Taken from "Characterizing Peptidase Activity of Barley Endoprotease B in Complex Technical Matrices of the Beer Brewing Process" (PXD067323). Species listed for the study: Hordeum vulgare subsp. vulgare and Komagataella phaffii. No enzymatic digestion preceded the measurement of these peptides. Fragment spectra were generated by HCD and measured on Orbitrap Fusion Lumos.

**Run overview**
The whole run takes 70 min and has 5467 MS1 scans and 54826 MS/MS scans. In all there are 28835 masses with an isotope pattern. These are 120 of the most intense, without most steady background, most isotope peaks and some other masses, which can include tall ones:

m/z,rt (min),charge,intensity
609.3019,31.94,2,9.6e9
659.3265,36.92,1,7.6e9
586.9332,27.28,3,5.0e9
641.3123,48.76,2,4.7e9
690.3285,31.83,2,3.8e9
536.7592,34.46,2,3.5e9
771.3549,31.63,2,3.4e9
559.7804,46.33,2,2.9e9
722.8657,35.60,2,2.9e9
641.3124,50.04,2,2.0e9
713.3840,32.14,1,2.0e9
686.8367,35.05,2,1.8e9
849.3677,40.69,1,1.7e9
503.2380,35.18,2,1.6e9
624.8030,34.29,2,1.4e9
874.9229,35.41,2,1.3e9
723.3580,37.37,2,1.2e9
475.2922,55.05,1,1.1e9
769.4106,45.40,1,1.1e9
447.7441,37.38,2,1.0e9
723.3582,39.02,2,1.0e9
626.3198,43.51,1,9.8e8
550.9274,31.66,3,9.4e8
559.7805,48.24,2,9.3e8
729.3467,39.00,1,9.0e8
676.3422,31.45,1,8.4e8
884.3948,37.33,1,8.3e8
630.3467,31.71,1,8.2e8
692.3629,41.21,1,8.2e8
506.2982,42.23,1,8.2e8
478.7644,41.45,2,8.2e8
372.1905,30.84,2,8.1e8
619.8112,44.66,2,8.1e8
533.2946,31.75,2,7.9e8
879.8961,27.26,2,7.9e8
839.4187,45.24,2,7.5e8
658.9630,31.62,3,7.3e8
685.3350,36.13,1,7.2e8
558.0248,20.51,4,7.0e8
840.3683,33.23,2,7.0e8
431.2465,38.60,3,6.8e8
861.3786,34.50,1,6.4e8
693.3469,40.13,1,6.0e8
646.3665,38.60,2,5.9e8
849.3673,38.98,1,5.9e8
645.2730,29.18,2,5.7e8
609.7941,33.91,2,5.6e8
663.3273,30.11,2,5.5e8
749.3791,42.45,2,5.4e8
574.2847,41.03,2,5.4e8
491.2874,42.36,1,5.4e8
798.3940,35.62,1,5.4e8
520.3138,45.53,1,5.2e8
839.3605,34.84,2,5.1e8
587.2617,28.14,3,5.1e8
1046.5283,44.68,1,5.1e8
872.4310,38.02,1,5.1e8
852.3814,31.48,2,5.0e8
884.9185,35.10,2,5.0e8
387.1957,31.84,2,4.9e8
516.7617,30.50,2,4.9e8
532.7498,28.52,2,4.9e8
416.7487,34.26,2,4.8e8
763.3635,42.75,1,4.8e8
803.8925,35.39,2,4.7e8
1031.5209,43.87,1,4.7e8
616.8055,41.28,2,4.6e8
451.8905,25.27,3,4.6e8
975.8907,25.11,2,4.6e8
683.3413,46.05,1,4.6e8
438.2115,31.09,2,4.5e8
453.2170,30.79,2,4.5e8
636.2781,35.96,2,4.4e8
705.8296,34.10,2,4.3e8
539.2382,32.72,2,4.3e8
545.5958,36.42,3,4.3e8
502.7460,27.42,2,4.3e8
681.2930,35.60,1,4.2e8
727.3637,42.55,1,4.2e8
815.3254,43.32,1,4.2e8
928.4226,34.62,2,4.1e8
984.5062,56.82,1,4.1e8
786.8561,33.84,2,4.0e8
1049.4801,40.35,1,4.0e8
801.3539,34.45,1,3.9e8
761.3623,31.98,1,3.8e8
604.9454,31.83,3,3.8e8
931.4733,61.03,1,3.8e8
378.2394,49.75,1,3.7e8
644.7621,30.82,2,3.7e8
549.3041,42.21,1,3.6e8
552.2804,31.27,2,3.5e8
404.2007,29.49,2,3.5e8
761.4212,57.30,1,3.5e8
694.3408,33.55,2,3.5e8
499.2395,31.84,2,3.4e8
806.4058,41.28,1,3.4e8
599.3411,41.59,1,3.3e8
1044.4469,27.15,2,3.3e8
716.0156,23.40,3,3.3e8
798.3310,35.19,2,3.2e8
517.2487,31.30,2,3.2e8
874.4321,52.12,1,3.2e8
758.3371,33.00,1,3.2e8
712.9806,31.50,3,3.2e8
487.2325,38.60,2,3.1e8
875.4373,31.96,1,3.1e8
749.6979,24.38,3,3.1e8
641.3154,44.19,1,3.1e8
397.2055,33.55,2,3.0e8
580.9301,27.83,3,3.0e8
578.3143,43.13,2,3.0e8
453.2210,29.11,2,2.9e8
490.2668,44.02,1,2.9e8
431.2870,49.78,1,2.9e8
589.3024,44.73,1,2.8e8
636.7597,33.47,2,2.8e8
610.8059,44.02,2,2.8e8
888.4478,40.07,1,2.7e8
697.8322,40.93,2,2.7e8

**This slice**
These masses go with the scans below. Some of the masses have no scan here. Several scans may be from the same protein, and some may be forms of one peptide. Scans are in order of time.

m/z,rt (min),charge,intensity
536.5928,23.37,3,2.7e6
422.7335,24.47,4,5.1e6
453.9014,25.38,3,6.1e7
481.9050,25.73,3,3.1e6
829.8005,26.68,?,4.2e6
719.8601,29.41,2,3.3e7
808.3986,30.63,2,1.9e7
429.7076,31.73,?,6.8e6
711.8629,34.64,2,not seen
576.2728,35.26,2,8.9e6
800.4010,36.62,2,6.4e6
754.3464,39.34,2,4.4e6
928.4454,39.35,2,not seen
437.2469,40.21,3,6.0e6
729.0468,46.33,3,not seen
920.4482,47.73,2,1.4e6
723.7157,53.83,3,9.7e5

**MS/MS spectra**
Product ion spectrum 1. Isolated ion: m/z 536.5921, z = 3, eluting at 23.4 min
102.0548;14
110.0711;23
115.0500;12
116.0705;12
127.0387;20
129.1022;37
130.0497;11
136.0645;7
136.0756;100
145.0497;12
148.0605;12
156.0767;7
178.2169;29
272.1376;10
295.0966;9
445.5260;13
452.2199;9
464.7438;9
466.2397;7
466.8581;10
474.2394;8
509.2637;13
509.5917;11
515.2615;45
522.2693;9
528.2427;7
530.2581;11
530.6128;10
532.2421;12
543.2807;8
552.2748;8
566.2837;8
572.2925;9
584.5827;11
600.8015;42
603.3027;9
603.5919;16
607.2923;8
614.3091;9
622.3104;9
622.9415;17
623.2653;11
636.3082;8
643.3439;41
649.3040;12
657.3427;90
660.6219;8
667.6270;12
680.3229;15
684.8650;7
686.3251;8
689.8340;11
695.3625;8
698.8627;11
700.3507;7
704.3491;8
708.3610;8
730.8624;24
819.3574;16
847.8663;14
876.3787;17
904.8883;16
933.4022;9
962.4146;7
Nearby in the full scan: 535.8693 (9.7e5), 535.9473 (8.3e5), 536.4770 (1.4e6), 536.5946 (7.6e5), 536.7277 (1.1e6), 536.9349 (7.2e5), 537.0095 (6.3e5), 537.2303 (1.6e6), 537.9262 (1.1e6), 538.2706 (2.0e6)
Candidates, best first:
* NTLSNTISGSQPLM[Oxidation]E - long shot, 25%
* another sequence or form - likely, 75%
Annotated peaks: 102.0548 imm E, 130.0497 y1-H2O, 148.0605 y1, 295.0966 y2, 515.2615 p-CH4SO+++, 530.2581 b5

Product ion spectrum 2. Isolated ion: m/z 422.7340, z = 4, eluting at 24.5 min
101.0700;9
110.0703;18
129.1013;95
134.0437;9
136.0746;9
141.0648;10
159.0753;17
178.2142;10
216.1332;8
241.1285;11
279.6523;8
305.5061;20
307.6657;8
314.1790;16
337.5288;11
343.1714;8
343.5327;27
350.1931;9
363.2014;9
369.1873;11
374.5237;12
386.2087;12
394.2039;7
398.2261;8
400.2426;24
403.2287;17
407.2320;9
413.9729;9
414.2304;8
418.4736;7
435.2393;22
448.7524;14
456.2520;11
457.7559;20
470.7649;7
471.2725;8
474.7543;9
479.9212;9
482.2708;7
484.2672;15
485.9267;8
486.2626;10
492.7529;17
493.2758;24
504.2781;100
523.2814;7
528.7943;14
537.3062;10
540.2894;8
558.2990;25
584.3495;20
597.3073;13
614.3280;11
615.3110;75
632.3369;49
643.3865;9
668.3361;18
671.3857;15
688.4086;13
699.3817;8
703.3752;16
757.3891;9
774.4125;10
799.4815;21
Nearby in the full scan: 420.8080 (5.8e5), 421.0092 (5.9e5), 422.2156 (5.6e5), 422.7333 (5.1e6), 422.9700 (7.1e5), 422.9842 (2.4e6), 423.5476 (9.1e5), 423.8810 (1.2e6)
Candidates, best first:
* SKARDIKDAAQTRID - near certain, 99%
Annotated peaks: 101.0700 imm Q, 134.0437 y1, 216.1332 b2, 279.6523 b5++, 305.5061 b8+++, 307.6657 y5-H2O++, 343.1714 int(ARD), 386.2087 y3-NH3, 400.2426 b7++, 403.2287 y3, 418.4736 p-NH3++++, 448.7524 b8-H2O++, 457.7559 b8++, 484.2672 b9-H2O++, 486.2626 y4-H2O, 493.2758 b9++, 504.2781 y4, 528.7943 b10++, 540.2894 b5-H2O, 558.2990 b5, 614.3280 y5-H2O, 615.3110 y5-NH3, 632.3369 y5, 643.3865 a6, 671.3857 b6, 703.3752 y6, 757.3891 y7-NH3, 774.4125 y7, 799.4815 b7

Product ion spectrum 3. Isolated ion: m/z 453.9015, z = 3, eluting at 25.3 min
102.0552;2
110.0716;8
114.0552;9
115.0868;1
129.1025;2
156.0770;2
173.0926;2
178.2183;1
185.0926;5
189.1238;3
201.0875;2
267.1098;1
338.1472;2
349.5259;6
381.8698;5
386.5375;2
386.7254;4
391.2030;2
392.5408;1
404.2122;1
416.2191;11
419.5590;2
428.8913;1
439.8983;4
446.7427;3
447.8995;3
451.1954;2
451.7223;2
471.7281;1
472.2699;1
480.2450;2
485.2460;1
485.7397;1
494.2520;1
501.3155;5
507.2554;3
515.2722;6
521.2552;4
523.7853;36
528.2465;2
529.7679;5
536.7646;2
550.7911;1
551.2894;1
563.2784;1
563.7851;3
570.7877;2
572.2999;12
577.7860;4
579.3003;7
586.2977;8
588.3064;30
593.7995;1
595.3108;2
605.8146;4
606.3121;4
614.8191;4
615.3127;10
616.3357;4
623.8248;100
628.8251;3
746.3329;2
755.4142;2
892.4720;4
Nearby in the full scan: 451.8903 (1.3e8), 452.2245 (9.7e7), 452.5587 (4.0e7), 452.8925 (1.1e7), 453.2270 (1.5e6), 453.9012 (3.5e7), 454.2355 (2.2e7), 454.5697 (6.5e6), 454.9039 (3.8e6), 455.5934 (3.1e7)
Candidates, best first:
* [Acetyl]-AAEHHRDRGVLG - near certain, 99%
Annotated peaks: 102.0552 imm E, 110.0716 imm H, 114.0552 b1, 173.0926 int(AE-CO), 185.0926 b2, 189.1238 y2, 201.0875 int(AE), 267.1098 int(EH), 338.1472 int(AEH), 349.5259 y9+++, 386.7254 y7++, 392.5408 y10+++, 416.2191 y11+++, 446.7427 y8-NH3++, 447.8995 p-H2O+++, 451.1954 b4, 501.3155 y5, 515.2722 y9-NH3++, 523.7853 y9++, 528.2465 b9-NH3++, 579.3003 y10-H2O++, 588.3064 y10++, 614.8191 y11-H2O++, 615.3127 y11-NH3++, 623.8248 y11++, 755.4142 y7-NH3, 892.4720 y8-NH3

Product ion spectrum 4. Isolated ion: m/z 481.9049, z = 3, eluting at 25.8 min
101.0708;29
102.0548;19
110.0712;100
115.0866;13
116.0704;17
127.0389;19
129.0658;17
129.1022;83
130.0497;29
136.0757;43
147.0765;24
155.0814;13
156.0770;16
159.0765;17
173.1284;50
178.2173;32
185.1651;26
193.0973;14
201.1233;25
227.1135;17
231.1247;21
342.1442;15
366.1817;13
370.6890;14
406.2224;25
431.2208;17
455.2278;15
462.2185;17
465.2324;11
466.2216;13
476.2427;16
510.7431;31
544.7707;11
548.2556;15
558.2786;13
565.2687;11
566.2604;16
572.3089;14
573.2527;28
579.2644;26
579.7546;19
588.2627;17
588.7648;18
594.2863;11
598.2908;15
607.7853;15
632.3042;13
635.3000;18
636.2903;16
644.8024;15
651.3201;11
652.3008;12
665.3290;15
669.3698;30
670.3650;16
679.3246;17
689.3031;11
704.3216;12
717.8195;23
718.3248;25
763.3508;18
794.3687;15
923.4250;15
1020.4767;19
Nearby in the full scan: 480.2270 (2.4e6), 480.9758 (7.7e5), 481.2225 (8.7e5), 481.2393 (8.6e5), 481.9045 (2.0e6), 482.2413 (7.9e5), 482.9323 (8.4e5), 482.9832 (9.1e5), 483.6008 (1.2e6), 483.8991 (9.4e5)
Candidates, best first:
* TGKHPPGADQLDHA - near certain, 99%
Annotated peaks: 101.0708 imm Q, 110.0712 imm H, 159.0765 b2, 227.1135 y2, 342.1442 y3, 366.1817 int(LDH), 406.2224 b4-H2O, 431.2208 b9++, 455.2278 y4, 462.2185 y9++, 510.7431 y10++, 565.2687 y5-H2O, 566.2604 y5-NH3, 579.2644 y11++, 923.4250 y9, 1020.4767 y10

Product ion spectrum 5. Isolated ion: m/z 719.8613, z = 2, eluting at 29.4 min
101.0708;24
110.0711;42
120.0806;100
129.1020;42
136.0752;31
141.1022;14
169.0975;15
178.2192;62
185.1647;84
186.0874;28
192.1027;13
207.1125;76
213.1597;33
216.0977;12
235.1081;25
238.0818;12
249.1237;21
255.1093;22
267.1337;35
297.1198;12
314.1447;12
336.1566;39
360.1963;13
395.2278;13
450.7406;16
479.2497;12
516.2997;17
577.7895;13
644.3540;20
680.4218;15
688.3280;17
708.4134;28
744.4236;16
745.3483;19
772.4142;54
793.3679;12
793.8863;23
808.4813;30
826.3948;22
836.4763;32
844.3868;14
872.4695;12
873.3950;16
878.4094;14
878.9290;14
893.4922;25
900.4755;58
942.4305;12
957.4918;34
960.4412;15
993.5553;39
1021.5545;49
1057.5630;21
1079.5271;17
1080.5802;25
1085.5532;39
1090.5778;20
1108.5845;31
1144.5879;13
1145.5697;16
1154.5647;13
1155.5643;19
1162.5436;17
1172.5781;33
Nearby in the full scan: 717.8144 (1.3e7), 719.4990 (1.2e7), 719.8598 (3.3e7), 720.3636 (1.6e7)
Candidates, best first:
* VIM[Oxidation]RQQQGQSFT - near certain, 99%
Annotated peaks: 101.0708 imm Q, 120.0806 imm F, 185.1647 a2, 213.1597 b2, 249.1237 y2-H2O, 267.1337 y2, 314.1447 int(QQG), 336.1566 y3-H2O, 360.1963 b3, 450.7406 b7++, 479.2497 b8++, 516.2997 b4, 577.7895 b10-H2O++, 644.3540 b5, 708.4134 b6-CH4SO, 744.4236 a6, 772.4142 b6, 836.4763 b7-CH4SO, 893.4922 b8-CH4SO, 900.4755 b7, 957.4918 b8, 1021.5545 b9-CH4SO, 1057.5630 a9, 1079.5271 y9, 1085.5532 b9, 1108.5845 b10-CH4SO, 1144.5879 a10, 1154.5647 b10-H2O, 1155.5643 b10-NH3, 1172.5781 b10

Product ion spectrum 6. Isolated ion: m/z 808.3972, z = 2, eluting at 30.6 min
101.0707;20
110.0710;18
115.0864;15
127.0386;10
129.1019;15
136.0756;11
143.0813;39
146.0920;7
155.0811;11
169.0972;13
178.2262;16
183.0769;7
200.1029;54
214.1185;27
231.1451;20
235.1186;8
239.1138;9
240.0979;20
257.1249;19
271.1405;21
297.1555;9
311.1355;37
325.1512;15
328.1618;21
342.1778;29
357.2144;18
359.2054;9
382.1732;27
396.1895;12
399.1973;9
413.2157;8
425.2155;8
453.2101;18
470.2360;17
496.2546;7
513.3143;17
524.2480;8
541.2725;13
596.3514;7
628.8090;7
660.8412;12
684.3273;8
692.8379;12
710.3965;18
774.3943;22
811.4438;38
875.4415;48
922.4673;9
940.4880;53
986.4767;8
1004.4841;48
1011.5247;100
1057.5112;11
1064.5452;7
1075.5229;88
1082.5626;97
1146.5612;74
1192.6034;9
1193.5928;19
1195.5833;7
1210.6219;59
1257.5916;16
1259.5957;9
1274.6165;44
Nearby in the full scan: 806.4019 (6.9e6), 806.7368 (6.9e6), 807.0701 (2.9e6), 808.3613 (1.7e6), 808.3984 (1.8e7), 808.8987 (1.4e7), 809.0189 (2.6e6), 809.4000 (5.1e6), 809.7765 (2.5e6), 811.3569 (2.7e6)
Candidates, best first:
* AAAQQAAETNM[Oxidation]RPGLA - near certain, 99%
Annotated peaks: 101.0707 imm Q, 115.0864 a2, 143.0813 b2, 155.0811 int(PG), 200.1029 int(AQ), 214.1185 b3, 257.1249 int(QQ), 271.1405 int(AAQ), 325.1512 b4-NH3, 328.1618 int(AQQ), 342.1778 b4, 357.2144 y4, 399.1973 int(AAQQ), 453.2101 b5-NH3, 470.2360 b5, 513.3143 y5, 524.2480 b6-NH3, 541.2725 b6, 596.3514 y6-CH4SO, 628.8090 y12-H2O++, 692.8379 y13-H2O++, 710.3965 y7-CH4SO, 774.3943 y7, 811.4438 y8-CH4SO, 875.4415 y8, 940.4880 y9-CH4SO, 986.4767 y9-H2O, 1004.4841 y9, 1011.5247 y10-CH4SO, 1057.5112 y10-H2O, 1075.5229 y10, 1082.5626 y11-CH4SO, 1146.5612 y11, 1195.5833 b12-CH4SO, 1210.6219 y12-CH4SO, 1257.5916 y12-NH3, 1274.6165 y12

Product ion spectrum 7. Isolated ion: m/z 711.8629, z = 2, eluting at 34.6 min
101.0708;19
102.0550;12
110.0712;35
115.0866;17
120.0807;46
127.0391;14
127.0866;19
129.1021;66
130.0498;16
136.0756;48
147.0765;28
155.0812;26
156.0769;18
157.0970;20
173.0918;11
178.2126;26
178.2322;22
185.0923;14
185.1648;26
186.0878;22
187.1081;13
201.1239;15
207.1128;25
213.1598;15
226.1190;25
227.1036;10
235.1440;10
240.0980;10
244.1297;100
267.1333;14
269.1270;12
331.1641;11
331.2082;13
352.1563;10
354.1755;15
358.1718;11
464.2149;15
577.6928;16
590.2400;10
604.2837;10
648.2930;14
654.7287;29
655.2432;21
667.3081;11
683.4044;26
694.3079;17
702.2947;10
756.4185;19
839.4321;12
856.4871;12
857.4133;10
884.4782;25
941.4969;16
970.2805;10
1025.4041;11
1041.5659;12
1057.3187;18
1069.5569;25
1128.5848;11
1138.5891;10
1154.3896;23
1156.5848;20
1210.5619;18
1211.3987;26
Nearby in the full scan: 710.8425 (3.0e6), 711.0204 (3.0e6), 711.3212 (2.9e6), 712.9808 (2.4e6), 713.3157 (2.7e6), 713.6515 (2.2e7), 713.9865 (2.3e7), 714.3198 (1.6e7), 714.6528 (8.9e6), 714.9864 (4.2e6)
Against scan 5, this peptide measures about 16.00 Da lighter. Shared peaks include scan 5's b2 and y2. Shifted by that mass: scan 5's b6 to 756.4185, b7 to 884.4782, b8 to 941.4969, b9 to 1069.5569, b10 to 1156.5848.
Candidates, best first:
* VIMRQQQGQSFT - near certain, 99%
Annotated peaks: 101.0708 imm Q, 102.0550 y1-H2O, 120.0807 imm F, 185.1648 a2, 213.1598 b2, 267.1333 y2, 464.2149 y4-H2O, 667.3081 y6, 756.4185 b6, 856.4871 a7, 884.4782 b7, 941.4969 b8, 1041.5659 a9, 1069.5569 b9, 1138.5891 b10-H2O, 1156.5848 b10, 1210.5619 y10

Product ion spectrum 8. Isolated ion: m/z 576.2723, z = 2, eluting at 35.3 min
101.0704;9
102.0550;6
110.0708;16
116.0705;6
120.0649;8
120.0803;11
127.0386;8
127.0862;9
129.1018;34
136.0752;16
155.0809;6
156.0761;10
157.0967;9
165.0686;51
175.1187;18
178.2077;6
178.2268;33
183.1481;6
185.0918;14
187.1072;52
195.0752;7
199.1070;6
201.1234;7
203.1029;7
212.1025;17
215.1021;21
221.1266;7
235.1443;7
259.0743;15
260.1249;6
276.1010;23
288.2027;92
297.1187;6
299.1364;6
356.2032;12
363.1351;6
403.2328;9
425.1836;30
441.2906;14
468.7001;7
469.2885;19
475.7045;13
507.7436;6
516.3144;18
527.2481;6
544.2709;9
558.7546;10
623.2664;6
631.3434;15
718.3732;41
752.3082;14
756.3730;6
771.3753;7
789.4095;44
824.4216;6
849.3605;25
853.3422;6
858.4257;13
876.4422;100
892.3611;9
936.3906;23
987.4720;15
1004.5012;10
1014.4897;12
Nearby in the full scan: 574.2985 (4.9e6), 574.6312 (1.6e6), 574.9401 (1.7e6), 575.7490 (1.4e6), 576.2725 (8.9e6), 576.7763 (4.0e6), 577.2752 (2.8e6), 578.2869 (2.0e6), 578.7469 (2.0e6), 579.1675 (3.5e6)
Candidates, best first:
* M[Oxidation]QSASDLDLR - near certain, 99%
Annotated peaks: 101.0704 imm Q, 175.1187 y1, 212.1025 b2-CH4SO, 259.0743 b2-NH3, 276.1010 b2, 288.2027 y2, 299.1364 b3-CH4SO, 363.1351 b3, 403.2328 y3, 516.3144 y4, 544.2709 p-CH4SO++, 631.3434 y5, 718.3732 y6, 789.4095 y7, 858.4257 y8-H2O, 876.4422 y8, 987.4720 y9-NH3, 1004.5012 y9

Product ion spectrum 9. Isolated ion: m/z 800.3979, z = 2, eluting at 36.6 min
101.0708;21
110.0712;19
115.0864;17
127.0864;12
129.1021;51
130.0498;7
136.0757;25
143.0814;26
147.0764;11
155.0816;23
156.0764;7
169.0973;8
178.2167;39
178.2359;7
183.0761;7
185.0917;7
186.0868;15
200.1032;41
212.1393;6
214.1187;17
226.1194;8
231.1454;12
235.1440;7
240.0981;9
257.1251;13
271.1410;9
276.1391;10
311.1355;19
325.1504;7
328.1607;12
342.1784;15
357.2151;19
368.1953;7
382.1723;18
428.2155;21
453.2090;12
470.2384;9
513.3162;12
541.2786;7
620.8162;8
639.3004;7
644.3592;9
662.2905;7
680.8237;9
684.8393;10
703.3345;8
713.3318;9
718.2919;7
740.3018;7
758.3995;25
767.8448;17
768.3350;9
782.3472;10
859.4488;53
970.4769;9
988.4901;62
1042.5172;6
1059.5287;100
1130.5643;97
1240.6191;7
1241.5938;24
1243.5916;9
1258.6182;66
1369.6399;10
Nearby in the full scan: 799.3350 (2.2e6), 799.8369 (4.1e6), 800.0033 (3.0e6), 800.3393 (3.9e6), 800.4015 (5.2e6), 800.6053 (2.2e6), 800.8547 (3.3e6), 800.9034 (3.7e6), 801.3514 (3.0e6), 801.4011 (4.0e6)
Against scan 6, the neutral mass is about 16.00 Da lighter. The peaks in common include scan 6's b2, b3, b4, b5, b6, y4 and y5. Shifted by that mass: scan 6's y7 to 758.3995, y8 to 859.4488, y9 to 988.4901, y10 to 1059.5287, y11 to 1130.5643.
Candidates, best first:
* AAAQQAAETNMRPGLA - near certain, 99%
Annotated peaks: 101.0708 imm Q, 115.0864 a2, 127.0864 int(PG-CO), 143.0814 b2, 155.0816 int(PG), 200.1032 int(AQ), 214.1187 b3, 257.1251 int(QQ), 271.1410 int(AAQ), 325.1504 b4-NH3, 328.1607 int(AQQ), 342.1784 b4, 357.2151 y4, 453.2090 b5-NH3, 470.2384 b5, 513.3162 y5, 541.2786 b6, 620.8162 y12-H2O++, 644.3592 y6, 684.8393 y13-H2O++, 758.3995 y7, 859.4488 y8, 970.4769 y9-H2O, 988.4901 y9, 1059.5287 y10, 1130.5643 y11, 1240.6191 y12-H2O, 1241.5938 y12-NH3, 1243.5916 b12, 1258.6182 y12

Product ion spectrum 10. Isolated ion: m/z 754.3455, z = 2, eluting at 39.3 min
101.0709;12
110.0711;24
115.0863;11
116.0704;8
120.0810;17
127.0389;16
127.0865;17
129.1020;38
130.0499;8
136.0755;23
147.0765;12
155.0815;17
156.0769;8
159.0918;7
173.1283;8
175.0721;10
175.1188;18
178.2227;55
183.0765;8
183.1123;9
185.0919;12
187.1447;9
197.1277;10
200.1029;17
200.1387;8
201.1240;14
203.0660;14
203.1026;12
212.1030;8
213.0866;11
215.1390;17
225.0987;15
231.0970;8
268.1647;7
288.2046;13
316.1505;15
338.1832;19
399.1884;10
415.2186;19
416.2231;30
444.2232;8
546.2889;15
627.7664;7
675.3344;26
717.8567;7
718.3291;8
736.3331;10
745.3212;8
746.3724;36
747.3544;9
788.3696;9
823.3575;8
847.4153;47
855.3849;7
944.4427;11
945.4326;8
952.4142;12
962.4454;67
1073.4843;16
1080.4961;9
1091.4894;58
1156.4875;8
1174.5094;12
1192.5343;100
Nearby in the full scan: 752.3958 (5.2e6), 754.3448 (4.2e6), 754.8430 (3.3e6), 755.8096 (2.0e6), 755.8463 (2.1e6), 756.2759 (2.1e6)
Candidates, best first:
* SDITEDTAEEEIR - near certain, 99%
Annotated peaks: 175.0721 a2, 175.1188 y1, 187.1447 int(IT-CO), 197.1277 int(IT-H2O), 203.0660 b2, 203.1026 int(TE-CO), 213.0866 int(TE-H2O), 215.1390 int(IT), 231.0970 int(TE), 288.2046 y2, 316.1505 b3, 399.1884 b4-H2O, 546.2889 y4, 675.3344 y5, 746.3724 y6, 847.4153 y7, 944.4427 y8-H2O, 962.4454 y8, 1073.4843 y9-H2O, 1091.4894 y9, 1174.5094 y10-H2O, 1192.5343 y10

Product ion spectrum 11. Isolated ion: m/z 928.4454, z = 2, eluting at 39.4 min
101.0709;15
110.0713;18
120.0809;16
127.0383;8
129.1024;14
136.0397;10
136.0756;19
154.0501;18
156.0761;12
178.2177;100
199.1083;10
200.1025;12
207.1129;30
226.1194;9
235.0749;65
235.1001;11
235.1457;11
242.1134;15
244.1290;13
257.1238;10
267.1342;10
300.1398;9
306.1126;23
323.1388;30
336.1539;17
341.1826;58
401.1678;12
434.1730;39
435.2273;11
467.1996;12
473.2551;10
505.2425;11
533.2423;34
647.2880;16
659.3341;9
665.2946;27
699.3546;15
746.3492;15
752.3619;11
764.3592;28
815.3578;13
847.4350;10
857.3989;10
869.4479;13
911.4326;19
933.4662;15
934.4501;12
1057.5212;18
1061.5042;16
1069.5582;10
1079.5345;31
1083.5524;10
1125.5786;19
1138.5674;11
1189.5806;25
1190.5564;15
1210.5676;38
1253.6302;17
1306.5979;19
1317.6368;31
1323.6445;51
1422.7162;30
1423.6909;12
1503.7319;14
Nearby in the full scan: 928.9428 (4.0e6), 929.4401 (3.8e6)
Relative to scan 5, this peptide measures about 417.17 Da heavier. Shared peaks include that scan's y2 and y9. Shifted by that mass, divided by the ion's charge: scan 5's b4 to 933.4662 (b8 here), b5 to 1061.5042 (b9 here), b6 to 1189.5806 (b10 here), b7 to 1317.6368 (b11 here), b7++ to 659.3341 (b11++ here).
Candidates, best first:
* SM[Oxidation]AQVIMRQQQGQSFT - near certain, 99%
Annotated peaks: 101.0709 imm Q, 120.0809 imm F, 235.0749 b2, 242.1134 b3-CH4SO, 267.1342 y2, 306.1126 b3, 336.1539 y3-H2O, 434.1730 b4, 505.2425 a5, 533.2423 b5, 659.3341 b11++, 933.4662 b8, 1061.5042 b9, 1079.5345 y9, 1125.5786 b10-CH4SO, 1189.5806 b10, 1210.5676 y10, 1317.6368 b11, 1323.6445 y11, 1422.7162 y12

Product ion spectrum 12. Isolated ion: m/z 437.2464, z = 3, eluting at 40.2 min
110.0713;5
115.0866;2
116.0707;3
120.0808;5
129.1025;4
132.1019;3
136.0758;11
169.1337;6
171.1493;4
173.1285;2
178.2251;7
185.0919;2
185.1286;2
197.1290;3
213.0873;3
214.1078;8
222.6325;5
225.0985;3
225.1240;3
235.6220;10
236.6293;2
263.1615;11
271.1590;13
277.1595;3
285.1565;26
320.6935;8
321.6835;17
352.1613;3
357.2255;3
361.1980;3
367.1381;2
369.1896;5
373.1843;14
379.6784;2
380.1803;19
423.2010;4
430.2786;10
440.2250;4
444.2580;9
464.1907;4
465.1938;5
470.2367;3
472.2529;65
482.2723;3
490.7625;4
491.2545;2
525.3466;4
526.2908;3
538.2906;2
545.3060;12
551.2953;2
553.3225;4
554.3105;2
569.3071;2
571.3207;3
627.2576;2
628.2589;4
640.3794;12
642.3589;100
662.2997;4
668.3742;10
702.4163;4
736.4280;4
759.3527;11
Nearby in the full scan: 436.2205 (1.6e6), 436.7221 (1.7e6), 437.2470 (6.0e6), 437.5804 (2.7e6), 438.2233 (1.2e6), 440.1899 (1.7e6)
Candidates, best first:
* DTRVPVPDRALA - very likely, 95%
Annotated peaks: 169.1337 int(VP-CO), 185.0919 int(PD-CO), 185.1286 y2-H2O, 197.1290 int(VP), 213.0873 int(PD), 236.6293 b4++, 285.1565 b5++, 321.6835 y6++, 357.2255 int(TRV), 369.1896 int(PDR), 373.1843 b3, 430.2786 y4, 440.2250 int(PDRA), 444.2580 a4, 472.2529 b4, 545.3060 y5, 551.2953 b5-H2O, 569.3071 b5, 640.3794 a6, 642.3589 y6, 668.3742 b6

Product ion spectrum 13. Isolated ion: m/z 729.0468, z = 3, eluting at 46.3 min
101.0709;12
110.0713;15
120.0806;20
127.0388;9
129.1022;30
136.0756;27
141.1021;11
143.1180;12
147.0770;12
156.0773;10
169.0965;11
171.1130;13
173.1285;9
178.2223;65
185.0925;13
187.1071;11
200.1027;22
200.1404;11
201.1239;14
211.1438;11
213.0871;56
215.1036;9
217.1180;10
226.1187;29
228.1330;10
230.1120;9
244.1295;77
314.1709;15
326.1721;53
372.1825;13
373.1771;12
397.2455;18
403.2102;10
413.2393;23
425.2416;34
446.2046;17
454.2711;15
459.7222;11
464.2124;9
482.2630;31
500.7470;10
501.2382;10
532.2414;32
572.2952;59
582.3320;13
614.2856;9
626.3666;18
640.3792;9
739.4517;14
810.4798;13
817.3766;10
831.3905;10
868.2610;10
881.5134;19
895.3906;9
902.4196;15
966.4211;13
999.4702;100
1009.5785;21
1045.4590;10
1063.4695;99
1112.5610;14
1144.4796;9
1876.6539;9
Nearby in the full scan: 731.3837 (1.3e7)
Candidates, best first:
* VAKAQQLAAQLPAM[Oxidation]C[Carbamidomethyl]RLEGGG - very likely, 90%
Annotated peaks: 101.0709 imm Q, 141.1021 b3-H2O++, 143.1180 a2, 171.1130 b2, 532.2414 y10++, 626.3666 b6, 739.4517 b7, 810.4798 b8, 881.5134 b9, 895.3906 y8, 902.4196 y9-CH4SO, 966.4211 y9, 999.4702 y10-CH4SO, 1009.5785 b10, 1045.4590 y10-H2O, 1063.4695 y10, 1112.5610 y11-CH4SO

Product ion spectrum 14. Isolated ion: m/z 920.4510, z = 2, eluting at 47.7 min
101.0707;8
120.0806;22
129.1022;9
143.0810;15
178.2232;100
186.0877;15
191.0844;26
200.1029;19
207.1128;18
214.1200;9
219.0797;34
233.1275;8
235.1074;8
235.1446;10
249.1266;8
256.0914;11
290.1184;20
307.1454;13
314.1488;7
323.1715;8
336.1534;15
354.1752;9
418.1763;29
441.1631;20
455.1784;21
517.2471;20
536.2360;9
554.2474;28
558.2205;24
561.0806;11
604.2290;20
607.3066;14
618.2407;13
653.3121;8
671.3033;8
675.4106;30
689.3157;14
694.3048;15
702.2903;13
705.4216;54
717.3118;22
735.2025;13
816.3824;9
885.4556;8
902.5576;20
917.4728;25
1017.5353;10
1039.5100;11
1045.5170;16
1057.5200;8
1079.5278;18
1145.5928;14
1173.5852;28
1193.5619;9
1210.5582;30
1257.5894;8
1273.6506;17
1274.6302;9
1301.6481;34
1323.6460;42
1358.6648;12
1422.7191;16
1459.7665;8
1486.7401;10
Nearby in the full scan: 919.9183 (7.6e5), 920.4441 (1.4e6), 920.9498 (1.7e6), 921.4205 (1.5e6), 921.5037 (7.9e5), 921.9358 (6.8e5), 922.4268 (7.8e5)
Against scan 11, this peptide measures about 15.99 Da lighter. Recurring here: that scan's y9, y10, y11 and y12. Moved by the same mass: scan 11's b2 to 219.0797, b3 to 290.1184, b4 to 418.1763, b5 to 517.2471, b8 to 917.4728.
Candidates, best first:
* SMAQVIMRQQQGQSFT - near certain, 99%
Annotated peaks: 101.0707 imm Q, 120.0806 imm F, 191.0844 a2, 219.0797 b2, 249.1266 y2-H2O, 290.1184 b3, 314.1488 int(QQG), 336.1534 y3-H2O, 418.1763 b4, 517.2471 b5, 653.3121 y11-H2O++, 917.4728 b8, 1017.5353 a9, 1045.5170 b9, 1079.5278 y9, 1145.5928 a10, 1173.5852 b10, 1210.5582 y10, 1273.6506 a11, 1301.6481 b11, 1323.6460 y11, 1358.6648 b12, 1422.7191 y12, 1486.7401 b13

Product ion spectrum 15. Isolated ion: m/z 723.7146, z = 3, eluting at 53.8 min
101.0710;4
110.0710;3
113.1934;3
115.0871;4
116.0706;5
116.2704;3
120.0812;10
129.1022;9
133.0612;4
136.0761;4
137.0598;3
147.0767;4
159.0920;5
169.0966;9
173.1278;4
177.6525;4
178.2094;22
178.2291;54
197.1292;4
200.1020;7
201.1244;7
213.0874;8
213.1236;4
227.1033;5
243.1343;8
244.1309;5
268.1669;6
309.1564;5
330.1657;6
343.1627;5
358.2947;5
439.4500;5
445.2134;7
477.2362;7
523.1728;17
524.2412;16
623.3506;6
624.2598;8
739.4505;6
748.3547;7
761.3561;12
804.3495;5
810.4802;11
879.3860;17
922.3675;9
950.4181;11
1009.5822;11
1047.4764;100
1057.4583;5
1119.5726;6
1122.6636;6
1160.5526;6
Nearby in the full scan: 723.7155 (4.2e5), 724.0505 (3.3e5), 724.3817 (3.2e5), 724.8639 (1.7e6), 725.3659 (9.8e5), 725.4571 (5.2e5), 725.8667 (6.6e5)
Relative to scan 13, this peptide measures about 16.00 Da lighter. Recurring here: scan 13's b7, b8 and b10. Shifted by that mass, divided by the ion's charge: scan 13's y8 to 879.3860, y9 to 950.4181, y10 to 1047.4764, y10++ to 524.2412.
Candidates, best first:
* VAKAQQLAAQLPAMC[Carbamidomethyl]RLEGGG - very likely, 90%
Annotated peaks: 101.0710 imm Q, 133.0612 y2, 524.2412 y10++, 739.4505 b7, 748.3547 y7, 810.4802 b8, 879.3860 y8, 950.4181 y9, 1009.5822 b10, 1047.4764 y10, 1122.6636 b11, 1160.5526 y11

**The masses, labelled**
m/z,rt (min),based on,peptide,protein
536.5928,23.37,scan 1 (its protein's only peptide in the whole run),NTLSNTISGSQPLM[Oxidation]E (only a guess),"Uncharacterized protein (A0A8I6X5T2), if the peptide is right (rests on one peptide)"
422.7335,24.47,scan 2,SKARDIKDAAQTRID,Oleosin (F2CRF2)
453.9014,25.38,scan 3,[Acetyl]-AAEHHRDRGVLG,Oleosin (F2CRF2)
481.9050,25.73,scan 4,TGKHPPGADQLDHA,Oleosin (F2CRF2)
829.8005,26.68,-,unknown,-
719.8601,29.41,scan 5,VIM[Oxidation]RQQQGQSFT,Bifunctional inhibitor/plant lipid transfer protein/seed storage helical domain-containing protein (M0VH55)
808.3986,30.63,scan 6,AAAQQAAETNM[Oxidation]RPGLA,Predicted protein (F2EL01)
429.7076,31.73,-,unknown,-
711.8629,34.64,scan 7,VIMRQQQGQSFT,Bifunctional inhibitor/plant lipid transfer protein/seed storage helical domain-containing protein (M0VH55)
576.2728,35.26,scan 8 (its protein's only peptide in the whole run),M[Oxidation]QSASDLDLR,Citrate synthase (M0Y818) (rests on one peptide)
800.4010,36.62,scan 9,AAAQQAAETNMRPGLA,Predicted protein (F2EL01)
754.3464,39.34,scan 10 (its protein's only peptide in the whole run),SDITEDTAEEEIR,14-3-3 domain-containing protein (M0X3R2) (rests on one peptide)
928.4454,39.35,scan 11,SM[Oxidation]AQVIMRQQQGQSFT,Bifunctional inhibitor/plant lipid transfer protein/seed storage helical domain-containing protein (M0VH55)
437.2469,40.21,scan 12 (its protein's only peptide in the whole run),DTRVPVPDRALA,Predicted protein (F2D3W3) (rests on one peptide)
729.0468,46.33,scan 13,VAKAQQLAAQLPAM[Oxidation]C[Carbamidomethyl]RLEGGG,Predicted protein (F2EA67)
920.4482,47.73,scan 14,SMAQVIMRQQQGQSFT,Bifunctional inhibitor/plant lipid transfer protein/seed storage helical domain-containing protein (M0VH55)
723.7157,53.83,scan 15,VAKAQQLAAQLPAMC[Carbamidomethyl]RLEGGG,Predicted protein (F2EA67)

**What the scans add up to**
- Scans 2, 3 and 4: 3 peptides of Oleosin (F2CRF2, Hordeum vulgare). These scans cover residues 2-13, 121-134 and 140-154 of its 159 residues.
- Scans 5, 7, 11 and 14: 2 peptides of Bifunctional inhibitor/plant lipid transfer protein/seed storage helical domain-containing protein (LOC123408530, M0VH55, Hordeum vulgare). These scans cover residues 91-106 of its 173 residues.